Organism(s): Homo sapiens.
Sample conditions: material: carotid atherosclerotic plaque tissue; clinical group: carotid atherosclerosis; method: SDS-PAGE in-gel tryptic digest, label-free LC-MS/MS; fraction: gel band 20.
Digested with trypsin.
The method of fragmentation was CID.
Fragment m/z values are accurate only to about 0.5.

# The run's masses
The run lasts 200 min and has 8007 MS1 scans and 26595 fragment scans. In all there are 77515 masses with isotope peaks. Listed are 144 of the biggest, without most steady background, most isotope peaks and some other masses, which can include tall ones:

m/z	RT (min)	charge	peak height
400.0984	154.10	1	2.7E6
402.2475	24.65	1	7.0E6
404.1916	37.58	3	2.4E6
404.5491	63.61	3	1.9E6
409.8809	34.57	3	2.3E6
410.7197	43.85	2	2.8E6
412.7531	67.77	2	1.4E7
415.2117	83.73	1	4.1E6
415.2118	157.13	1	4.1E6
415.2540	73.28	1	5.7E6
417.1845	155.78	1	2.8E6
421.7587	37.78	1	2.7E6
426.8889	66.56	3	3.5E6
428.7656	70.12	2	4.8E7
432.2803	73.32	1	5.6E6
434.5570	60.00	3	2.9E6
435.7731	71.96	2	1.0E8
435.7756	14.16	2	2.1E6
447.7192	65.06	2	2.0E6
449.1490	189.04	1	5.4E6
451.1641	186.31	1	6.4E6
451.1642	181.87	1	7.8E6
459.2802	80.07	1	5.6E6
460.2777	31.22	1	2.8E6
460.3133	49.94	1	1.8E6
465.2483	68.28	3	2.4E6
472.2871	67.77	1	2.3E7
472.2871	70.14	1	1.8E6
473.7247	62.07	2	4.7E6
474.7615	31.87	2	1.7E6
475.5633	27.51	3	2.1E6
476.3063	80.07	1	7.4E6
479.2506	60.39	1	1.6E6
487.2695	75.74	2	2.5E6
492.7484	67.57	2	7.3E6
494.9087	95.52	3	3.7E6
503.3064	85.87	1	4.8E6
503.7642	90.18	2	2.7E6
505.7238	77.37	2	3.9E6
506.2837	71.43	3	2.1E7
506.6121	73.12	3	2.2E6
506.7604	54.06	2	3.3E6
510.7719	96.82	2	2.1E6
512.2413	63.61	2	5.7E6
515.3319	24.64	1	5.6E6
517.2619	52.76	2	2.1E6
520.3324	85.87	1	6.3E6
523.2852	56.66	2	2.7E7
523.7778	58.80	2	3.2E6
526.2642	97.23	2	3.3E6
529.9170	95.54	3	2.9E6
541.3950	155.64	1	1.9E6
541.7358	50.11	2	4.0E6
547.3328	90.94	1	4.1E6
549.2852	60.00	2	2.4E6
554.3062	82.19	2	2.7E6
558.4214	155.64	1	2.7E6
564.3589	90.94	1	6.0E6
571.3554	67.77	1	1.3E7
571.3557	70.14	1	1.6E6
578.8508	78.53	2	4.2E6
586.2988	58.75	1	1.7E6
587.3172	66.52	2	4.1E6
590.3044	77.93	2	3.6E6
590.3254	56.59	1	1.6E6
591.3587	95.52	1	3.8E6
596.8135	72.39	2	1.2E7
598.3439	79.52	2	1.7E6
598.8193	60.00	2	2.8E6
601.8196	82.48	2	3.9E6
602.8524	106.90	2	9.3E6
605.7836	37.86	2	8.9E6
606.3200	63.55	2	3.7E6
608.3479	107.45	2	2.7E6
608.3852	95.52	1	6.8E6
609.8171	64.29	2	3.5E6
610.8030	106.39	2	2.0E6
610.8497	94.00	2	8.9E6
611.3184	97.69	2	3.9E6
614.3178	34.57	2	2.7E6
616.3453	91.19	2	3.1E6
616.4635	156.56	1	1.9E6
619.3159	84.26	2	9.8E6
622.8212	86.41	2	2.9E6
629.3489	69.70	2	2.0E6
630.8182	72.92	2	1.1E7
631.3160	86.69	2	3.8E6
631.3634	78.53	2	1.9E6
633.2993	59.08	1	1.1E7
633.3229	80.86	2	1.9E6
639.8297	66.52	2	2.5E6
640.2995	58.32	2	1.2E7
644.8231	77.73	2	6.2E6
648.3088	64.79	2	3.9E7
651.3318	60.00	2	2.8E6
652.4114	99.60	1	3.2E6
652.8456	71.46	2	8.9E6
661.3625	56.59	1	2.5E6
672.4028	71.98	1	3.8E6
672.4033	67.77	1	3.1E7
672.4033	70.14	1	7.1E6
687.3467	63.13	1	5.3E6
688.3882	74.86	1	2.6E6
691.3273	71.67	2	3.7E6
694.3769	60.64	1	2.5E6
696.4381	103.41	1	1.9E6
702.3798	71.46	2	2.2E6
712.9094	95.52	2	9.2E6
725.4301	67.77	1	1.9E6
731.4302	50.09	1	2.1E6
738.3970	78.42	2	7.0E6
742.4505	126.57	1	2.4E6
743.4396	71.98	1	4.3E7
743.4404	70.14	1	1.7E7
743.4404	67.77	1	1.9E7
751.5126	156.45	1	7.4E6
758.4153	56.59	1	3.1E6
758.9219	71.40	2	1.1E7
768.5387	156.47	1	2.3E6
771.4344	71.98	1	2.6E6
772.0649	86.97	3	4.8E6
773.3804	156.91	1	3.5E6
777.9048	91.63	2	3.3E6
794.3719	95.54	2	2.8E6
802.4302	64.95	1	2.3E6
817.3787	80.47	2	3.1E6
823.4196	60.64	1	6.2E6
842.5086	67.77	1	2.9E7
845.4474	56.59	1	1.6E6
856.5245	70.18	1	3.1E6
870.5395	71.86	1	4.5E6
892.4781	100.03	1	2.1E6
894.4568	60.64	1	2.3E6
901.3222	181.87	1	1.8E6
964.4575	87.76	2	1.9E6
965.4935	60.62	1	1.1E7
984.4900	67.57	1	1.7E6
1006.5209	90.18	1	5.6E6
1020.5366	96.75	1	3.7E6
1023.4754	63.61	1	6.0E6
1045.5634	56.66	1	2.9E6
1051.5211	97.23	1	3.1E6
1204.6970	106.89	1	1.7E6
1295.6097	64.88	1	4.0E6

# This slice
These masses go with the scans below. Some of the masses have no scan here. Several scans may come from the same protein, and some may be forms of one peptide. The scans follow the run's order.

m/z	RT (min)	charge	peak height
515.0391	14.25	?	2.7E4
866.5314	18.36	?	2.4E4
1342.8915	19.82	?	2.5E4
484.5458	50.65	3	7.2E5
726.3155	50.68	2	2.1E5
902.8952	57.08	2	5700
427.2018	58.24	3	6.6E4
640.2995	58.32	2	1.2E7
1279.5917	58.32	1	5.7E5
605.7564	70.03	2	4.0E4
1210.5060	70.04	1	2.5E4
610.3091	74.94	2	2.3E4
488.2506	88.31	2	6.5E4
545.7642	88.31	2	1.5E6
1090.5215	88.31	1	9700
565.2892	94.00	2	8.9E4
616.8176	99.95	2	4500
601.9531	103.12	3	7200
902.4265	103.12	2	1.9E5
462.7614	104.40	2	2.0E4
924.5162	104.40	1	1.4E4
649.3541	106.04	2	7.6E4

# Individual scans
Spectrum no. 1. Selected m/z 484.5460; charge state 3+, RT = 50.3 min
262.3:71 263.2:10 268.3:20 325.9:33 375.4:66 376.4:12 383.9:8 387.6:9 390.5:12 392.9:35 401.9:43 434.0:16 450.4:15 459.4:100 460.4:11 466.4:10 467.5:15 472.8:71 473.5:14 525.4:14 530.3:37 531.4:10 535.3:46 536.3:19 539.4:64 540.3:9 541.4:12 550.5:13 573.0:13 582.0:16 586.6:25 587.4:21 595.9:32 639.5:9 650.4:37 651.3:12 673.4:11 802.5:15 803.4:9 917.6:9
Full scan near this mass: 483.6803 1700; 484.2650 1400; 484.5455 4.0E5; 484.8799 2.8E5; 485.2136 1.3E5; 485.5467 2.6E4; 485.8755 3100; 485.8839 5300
Sequence: TFHEASEDC(cam)ISR (99%)
Interpreted peaks: 262.3 (y2), 375.4 (y3), 535.3 (y4), 268.3 (y4^2), 650.4 (y5), 325.9 (y5^2), 390.5 (y6^2), 434.0 (y7^2), 673.4 (b6), 802.5 (b7), 401.9 (b7^2), 917.6 (b8), 459.4 (b8^2), 539.4 (b9^2), 595.9 (b10^2), 639.5 (b11^2), 392.9 (b7-H2O^2), 450.4 (b8-H2O^2), 530.3 (b9-H2O^2), 376.4 (y3+i), 536.3 (y4+i), 651.3 (y5+i), 803.4 (b7+i)

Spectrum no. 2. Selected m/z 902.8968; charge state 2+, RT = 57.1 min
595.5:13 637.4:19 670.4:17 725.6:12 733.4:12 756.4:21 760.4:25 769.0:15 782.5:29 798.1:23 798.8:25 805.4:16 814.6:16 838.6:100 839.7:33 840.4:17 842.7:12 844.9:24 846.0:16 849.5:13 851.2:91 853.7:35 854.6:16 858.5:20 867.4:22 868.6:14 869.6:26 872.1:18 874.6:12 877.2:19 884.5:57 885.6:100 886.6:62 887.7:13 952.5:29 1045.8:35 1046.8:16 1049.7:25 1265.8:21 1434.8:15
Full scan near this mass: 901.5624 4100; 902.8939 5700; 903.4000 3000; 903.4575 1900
Sequence: LEKPQEQPVSEGGC(cam)SC(cam) (90%)
Interpreted peaks: 756.4 (y7), 952.5 (y9), 1434.8 (y13), 725.6 (b6), 853.7 (b7), 1049.7 (b9), 1265.8 (b11), 854.6 (b7+i)

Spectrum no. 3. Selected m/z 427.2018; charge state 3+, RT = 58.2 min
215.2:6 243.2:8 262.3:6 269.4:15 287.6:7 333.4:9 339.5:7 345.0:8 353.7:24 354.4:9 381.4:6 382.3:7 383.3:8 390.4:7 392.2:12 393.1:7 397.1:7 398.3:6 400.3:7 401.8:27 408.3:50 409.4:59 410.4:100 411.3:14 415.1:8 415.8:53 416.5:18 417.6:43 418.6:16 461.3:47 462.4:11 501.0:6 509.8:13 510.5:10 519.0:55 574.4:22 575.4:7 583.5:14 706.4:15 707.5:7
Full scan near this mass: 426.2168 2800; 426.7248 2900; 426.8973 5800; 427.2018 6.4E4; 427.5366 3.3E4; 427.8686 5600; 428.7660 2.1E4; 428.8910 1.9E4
Sequence: NFSDNQLQEGK (99%)
Interpreted peaks: 333.4 (y3), 461.3 (y4), 574.4 (y5), 509.8 (y9^2), 583.5 (y10^2), 262.3 (b2), 706.4 (b6), 353.7 (b6^2), 410.4 (b7^2), 462.4 (y4+i), 575.4 (y5+i), 707.5 (b6+i)

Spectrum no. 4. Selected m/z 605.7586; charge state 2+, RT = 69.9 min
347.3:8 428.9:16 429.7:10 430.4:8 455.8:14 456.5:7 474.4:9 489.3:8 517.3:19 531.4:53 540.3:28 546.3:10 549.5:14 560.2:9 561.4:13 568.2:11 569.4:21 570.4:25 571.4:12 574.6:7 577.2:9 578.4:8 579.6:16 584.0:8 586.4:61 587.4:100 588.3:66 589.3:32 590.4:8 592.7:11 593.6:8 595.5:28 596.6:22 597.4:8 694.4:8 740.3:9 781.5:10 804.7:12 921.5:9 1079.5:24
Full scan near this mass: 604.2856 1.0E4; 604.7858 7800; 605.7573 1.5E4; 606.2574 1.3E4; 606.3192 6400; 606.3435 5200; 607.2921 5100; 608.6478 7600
Sequence: NSLDSSDSDSAL (90%)
Interpreted peaks: 694.4 (y7), 781.5 (y8), 430.4 (b4), 517.3 (b5), 921.5 (b9), 1079.5 (b11), 586.4 (b6-H2O), 489.3 (a5)

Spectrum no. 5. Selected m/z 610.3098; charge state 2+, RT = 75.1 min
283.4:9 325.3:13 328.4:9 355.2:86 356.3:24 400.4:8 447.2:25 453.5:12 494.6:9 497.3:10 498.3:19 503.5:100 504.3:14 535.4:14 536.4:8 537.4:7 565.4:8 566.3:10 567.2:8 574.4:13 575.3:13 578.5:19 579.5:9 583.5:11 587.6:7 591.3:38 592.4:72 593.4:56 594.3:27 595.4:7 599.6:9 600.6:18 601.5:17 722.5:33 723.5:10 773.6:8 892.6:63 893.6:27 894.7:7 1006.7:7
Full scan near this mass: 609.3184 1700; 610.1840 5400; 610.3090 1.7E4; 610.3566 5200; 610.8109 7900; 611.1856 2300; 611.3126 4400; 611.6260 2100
Sequence: N(deam)VIGLQM(ox)GTNR (95%)
Interpreted peaks: 447.2 (y4), 722.5 (y6), 892.6 (y8), 503.5 (y9^2), 328.4 (b3), 498.3 (b5), 773.6 (b7), 723.5 (y6+i), 893.6 (y8+i)

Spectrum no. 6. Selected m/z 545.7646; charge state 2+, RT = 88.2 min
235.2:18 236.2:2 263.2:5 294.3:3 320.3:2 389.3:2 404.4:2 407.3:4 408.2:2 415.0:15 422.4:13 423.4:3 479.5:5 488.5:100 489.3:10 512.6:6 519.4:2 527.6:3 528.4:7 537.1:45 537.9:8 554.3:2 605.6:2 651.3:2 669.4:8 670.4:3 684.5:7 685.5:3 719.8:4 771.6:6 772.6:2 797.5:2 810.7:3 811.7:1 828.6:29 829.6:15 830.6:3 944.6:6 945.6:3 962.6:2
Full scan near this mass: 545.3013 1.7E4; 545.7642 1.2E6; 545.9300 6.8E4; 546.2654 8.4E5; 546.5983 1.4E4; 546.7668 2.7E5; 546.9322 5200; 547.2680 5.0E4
Sequence: DFGSFDKFK (99%)
Interpreted peaks: 294.3 (y2), 422.4 (y3), 684.5 (y5), 771.6 (y6), 828.6 (y7), 415.0 (y7^2), 488.5 (y8^2), 263.2 (b2), 320.3 (b3), 407.3 (b4), 554.3 (b5), 669.4 (b6), 797.5 (b7), 944.6 (b8), 404.4 (y3-H2O), 519.4 (y4-H2O), 389.3 (b4-H2O), 651.3 (b6-H2O), 235.2 (a2), 537.1 (p-H2O^2), 423.4 (y3+i), 670.4 (b6+i), 685.5 (y5+i), 772.6 (y6+i), 829.6 (y7+i), 945.6 (b8+i)

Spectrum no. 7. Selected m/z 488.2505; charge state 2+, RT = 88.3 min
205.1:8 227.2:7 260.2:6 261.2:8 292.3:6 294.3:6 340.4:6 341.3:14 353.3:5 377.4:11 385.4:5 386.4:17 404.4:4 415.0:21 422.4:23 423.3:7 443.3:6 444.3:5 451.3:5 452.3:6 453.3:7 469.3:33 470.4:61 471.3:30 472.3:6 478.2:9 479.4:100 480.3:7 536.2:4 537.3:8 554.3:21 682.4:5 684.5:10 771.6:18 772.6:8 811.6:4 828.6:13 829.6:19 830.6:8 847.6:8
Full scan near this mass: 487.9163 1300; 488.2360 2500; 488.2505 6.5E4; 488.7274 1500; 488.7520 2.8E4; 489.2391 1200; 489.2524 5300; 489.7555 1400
Relative to scan 6, this peptide measures about 115.03 Da lighter. The two peak together, so the shorter may have broken off the longer in the ion source. The peaks in common include scan 6's y2, y3, y5, y6, y7 and y7^2. Shifted by that mass: scan 6's b3 to 205.1 (b2 here), b4 to 292.3 (b3 here), b6 to 554.3 (b5 here), b7 to 682.4 (b6 here), b8 to 829.6 (b7 here).
Sequence: FGSFDKFK (99%)
Interpreted peaks: 294.3 (y2), 422.4 (y3), 537.3 (y4), 684.5 (y5), 771.6 (y6), 386.4 (y6^2), 828.6 (y7), 415.0 (y7^2), 205.1 (b2), 292.3 (b3), 554.3 (b5), 682.4 (b6), 829.6 (b7), 404.4 (y3-H2O), 377.4 (y6-H2O^2), 536.2 (b5-H2O), 479.4 (p-H2O^2), 423.3 (y3+i), 772.6 (y6+i), 830.6 (b7+i)

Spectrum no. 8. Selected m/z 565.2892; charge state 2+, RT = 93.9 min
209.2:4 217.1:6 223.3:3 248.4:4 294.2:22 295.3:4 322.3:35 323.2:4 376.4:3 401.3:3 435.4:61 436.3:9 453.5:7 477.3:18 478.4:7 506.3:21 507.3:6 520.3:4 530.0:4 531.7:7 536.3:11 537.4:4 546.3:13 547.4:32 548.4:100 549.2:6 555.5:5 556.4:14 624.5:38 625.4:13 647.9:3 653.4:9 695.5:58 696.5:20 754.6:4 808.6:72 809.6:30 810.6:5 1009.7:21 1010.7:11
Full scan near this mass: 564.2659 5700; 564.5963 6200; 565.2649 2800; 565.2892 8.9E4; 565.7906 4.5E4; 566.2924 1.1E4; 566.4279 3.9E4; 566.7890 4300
Sequence: C(pam)FLAFTQTK (75%); something unlisted (25%)
Interpreted peaks: 248.4 (y2), 376.4 (y3), 477.3 (y4), 624.5 (y5), 695.5 (y6), 808.6 (y7), 322.3 (b2), 435.4 (b3), 506.3 (b4), 653.4 (b5), 754.6 (b6), 294.2 (a2), 556.4 (p-H2O^2), 436.3 (b3+i), 507.3 (b4+i), 625.4 (y5+i), 696.5 (y6+i), 809.6 (y7+i)

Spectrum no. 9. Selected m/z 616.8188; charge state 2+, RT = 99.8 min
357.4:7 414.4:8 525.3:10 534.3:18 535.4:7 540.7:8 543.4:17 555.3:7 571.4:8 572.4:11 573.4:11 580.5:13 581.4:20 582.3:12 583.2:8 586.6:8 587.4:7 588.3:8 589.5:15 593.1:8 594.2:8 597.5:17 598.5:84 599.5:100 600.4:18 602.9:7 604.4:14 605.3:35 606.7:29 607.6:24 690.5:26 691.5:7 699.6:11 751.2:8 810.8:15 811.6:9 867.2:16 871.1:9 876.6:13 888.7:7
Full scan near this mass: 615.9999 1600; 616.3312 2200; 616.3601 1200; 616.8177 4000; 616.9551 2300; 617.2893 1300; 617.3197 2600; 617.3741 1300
Sequence: LTAASVGVQGSGW (55%); something unlisted (45%)
Interpreted peaks: 534.3 (y5), 690.5 (y7), 876.6 (y9), 357.4 (b4), 543.4 (b6), 699.6 (b8), 525.3 (b6-H2O), 535.4 (y5+i), 691.5 (y7+i)

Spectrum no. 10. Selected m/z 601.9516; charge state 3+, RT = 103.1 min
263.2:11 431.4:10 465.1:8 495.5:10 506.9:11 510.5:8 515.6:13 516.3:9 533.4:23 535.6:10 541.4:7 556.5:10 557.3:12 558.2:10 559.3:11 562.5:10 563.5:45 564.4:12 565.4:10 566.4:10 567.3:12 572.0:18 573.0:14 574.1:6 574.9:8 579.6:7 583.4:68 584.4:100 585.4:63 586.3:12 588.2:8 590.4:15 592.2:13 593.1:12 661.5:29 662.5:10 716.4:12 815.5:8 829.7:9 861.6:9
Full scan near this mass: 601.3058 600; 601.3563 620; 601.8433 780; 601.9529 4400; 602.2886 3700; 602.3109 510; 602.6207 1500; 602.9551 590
Sequence: (pyro)-QAEM(ox)EGAVQSIQGELSK (90%)
Interpreted peaks: 533.4 (y5), 661.5 (y6), 861.6 (y8), 431.4 (y8^2), 495.5 (y9^2), 588.2 (b5), 716.4 (b7), 815.5 (b8), 829.7 (b16^2), 506.9 (b10-H2O^2), 563.5 (b11-H2O^2), 662.5 (y6+i)

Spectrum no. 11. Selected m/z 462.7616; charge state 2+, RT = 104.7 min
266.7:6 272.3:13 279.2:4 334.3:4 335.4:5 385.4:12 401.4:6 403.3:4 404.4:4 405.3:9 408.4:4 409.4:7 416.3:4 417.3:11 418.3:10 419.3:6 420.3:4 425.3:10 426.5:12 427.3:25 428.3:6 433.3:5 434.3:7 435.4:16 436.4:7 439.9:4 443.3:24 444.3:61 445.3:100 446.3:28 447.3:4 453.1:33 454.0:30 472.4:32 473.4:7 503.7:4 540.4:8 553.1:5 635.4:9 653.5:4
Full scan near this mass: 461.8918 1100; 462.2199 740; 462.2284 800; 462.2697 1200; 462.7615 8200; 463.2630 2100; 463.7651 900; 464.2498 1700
Sequence: APHPHIPR (90%)
Interpreted peaks: 272.3 (y2), 385.4 (y3), 427.3 (y7^2), 403.3 (b4), 540.4 (b5), 653.5 (b6), 635.4 (b6-H2O)

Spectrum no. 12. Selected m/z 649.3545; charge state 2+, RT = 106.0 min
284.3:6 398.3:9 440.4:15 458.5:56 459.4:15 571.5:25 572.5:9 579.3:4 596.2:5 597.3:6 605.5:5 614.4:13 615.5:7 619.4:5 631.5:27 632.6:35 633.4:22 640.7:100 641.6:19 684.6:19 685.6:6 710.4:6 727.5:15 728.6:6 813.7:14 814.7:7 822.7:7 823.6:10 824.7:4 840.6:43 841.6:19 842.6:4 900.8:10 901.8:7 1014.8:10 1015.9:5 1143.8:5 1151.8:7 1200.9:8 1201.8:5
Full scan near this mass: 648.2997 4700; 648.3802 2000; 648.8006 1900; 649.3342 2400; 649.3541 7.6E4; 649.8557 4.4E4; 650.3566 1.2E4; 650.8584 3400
Sequence: PGENSEILPTLK (99%)
Interpreted peaks: 458.5 (y4), 571.5 (y5), 684.6 (y6), 813.7 (y7), 900.8 (y8), 1014.8 (y9), 1143.8 (y10), 1200.9 (y11), 284.3 (b3), 398.3 (b4), 614.4 (b6), 727.5 (b7), 840.6 (b8), 1151.8 (b11), 440.4 (y4-H2O), 596.2 (b6-H2O), 597.3 (b6-NH3), 710.4 (b7-NH3), 822.7 (b8-H2O), 823.6 (b8-NH3), 640.7 (p-H2O^2), 459.4 (y4+i), 615.5 (b6+i), 685.6 (y6+i), 728.6 (b7+i), 814.7 (y7+i), 824.7 (b8-NH3+i), 841.6 (b8+i), 901.8 (y8+i), 1015.9 (y9+i), 1201.8 (y11+i)

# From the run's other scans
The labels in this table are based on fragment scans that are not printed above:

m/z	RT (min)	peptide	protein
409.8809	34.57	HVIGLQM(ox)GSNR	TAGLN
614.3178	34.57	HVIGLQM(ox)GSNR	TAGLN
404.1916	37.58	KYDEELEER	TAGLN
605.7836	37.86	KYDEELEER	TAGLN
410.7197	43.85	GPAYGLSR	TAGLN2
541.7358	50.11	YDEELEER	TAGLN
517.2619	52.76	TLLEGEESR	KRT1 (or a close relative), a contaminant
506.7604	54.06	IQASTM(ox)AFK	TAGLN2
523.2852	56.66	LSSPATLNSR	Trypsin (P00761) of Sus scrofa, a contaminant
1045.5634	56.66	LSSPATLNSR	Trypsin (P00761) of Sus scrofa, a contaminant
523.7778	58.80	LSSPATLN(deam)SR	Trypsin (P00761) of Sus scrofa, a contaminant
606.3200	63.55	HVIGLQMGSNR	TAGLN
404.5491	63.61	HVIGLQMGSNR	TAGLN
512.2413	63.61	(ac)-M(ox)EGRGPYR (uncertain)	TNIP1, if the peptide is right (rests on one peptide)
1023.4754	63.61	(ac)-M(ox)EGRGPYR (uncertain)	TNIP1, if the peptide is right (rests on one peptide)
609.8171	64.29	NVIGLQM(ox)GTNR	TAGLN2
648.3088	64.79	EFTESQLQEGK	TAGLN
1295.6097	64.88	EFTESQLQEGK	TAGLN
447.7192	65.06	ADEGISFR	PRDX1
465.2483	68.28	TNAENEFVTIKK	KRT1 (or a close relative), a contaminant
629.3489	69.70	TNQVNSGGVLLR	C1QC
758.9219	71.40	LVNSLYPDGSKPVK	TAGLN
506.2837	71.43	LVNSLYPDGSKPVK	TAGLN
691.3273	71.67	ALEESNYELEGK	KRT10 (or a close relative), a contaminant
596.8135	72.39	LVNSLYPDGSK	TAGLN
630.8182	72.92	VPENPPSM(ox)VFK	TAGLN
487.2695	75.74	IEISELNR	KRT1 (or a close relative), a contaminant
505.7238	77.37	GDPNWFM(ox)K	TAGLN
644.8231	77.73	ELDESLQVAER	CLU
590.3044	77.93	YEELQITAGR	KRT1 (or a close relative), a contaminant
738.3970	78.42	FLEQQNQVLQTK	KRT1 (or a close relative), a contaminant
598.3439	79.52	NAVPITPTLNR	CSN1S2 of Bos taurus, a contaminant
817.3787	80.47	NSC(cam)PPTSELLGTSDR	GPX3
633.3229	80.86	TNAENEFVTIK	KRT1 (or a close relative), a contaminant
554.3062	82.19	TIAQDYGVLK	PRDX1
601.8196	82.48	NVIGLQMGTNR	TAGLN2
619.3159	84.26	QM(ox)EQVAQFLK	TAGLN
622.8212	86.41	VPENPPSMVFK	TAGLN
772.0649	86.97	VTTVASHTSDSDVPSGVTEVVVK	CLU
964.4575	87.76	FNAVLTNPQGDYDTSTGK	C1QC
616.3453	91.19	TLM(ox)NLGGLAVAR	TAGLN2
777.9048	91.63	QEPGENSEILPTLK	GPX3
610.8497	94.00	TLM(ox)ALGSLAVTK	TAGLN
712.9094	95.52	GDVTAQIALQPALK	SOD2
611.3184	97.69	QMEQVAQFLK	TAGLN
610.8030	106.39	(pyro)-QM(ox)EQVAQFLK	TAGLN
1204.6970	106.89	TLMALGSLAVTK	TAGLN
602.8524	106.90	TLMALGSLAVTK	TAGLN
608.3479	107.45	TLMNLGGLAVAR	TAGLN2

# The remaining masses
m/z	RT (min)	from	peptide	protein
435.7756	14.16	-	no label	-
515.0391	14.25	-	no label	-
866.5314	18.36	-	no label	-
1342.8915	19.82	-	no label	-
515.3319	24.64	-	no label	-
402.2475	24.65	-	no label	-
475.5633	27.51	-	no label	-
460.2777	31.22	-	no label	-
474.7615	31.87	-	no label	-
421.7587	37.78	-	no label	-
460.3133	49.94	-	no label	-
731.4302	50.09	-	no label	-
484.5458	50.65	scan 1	TFHEASEDC(cam)ISR	CLEC3B
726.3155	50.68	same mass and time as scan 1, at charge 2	TFHEASEDC(cam)ISR	CLEC3B
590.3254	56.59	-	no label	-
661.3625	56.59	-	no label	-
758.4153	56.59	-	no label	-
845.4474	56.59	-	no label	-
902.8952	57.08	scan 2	LEKPQEQPVSEGGC(cam)SC(cam)	RAB6A
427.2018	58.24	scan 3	NFSDNQLQEGK	TAGLN2
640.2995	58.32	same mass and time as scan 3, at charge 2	NFSDNQLQEGK	TAGLN2
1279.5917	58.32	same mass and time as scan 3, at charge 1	NFSDNQLQEGK	TAGLN2
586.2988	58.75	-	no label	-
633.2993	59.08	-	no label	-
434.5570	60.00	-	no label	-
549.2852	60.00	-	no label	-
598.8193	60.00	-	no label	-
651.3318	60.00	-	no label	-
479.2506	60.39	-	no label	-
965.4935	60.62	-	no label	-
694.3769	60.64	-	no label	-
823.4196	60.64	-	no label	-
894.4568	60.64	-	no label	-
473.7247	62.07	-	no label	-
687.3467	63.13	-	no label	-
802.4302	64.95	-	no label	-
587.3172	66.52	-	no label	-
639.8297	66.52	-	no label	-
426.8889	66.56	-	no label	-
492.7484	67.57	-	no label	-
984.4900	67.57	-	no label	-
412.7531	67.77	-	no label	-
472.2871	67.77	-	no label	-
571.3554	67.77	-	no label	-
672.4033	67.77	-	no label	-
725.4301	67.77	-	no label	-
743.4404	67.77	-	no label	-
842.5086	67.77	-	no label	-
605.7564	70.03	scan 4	NSLDSSDSDSAL	C11orf96
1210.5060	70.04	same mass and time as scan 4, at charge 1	NSLDSSDSDSAL	C11orf96
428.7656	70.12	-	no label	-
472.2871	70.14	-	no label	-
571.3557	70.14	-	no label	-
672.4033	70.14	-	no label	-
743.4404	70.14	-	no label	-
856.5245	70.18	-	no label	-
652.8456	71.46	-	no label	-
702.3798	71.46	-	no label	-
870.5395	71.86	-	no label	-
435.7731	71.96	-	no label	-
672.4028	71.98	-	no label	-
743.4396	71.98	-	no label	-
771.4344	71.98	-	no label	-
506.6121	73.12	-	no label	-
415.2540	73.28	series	likely an ethoxylated polymer, in a series with steps of C2H4O	-
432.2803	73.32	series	likely an ethoxylated polymer, in a series with steps of C2H4O	-
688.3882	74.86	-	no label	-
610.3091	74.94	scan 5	N(deam)VIGLQM(ox)GTNR	TAGLN2
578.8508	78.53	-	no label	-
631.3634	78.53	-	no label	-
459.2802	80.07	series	likely an ethoxylated polymer, in a series with steps of C2H4O	-
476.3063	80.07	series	likely an ethoxylated polymer, in a series with steps of C2H4O	-
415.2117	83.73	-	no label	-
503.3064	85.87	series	likely an ethoxylated polymer, in a series with steps of C2H4O	-
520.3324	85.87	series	likely an ethoxylated polymer, in a series with steps of C2H4O	-
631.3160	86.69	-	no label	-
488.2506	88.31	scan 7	FGSFDKFK	SOD2
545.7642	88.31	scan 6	DFGSFDKFK	SOD2
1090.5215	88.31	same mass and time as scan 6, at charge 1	DFGSFDKFK	SOD2
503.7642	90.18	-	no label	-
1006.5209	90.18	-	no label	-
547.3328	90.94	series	likely an ethoxylated polymer, in a series with steps of C2H4O	-
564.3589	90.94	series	likely an ethoxylated polymer, in a series with steps of C2H4O	-
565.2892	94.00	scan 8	C(pam)FLAFTQTK (uncertain)	CLEC3B, if the peptide is right
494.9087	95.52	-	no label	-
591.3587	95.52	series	likely an ethoxylated polymer, in a series with steps of C2H4O	-
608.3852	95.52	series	likely an ethoxylated polymer, in a series with steps of C2H4O	-
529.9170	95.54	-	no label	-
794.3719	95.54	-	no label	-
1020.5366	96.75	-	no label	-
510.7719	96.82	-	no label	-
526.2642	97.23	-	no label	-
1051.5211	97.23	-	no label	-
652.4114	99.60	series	likely an ethoxylated polymer, in a series with steps of C2H4O	-
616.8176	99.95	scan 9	LTAASVGVQGSGW (uncertain)	SOD2, if the peptide is right
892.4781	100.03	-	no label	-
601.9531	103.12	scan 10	(pyro)-QAEM(ox)EGAVQSIQGELSK	CAVIN1
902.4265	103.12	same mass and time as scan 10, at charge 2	(pyro)-QAEM(ox)EGAVQSIQGELSK	CAVIN1
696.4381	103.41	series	likely an ethoxylated polymer, in a series with steps of C2H4O	-
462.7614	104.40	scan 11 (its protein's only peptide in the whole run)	APHPHIPR	HNF1A (rests on one peptide)
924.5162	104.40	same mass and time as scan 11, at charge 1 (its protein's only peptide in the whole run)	APHPHIPR	HNF1A (rests on one peptide)
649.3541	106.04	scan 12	PGENSEILPTLK	GPX3
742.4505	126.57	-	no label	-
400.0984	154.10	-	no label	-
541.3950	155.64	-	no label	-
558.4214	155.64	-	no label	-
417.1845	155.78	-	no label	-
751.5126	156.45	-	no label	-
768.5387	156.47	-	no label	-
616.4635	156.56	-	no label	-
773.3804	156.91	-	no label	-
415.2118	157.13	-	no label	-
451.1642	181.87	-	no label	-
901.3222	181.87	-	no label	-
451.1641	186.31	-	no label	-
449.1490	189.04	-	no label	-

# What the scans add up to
- Scans 3 and 5: 2 peptides of Transgelin-2 (TAGLN2, P37802). These scans cover residues 161-182 of its 199 residues.
- Scans 6 and 7: 2 peptides of Superoxide dismutase [Mn], mitochondrial (SOD2, P04179). These scans cover residues 124-132 of its 222 residues. Scan 9 may belong here too.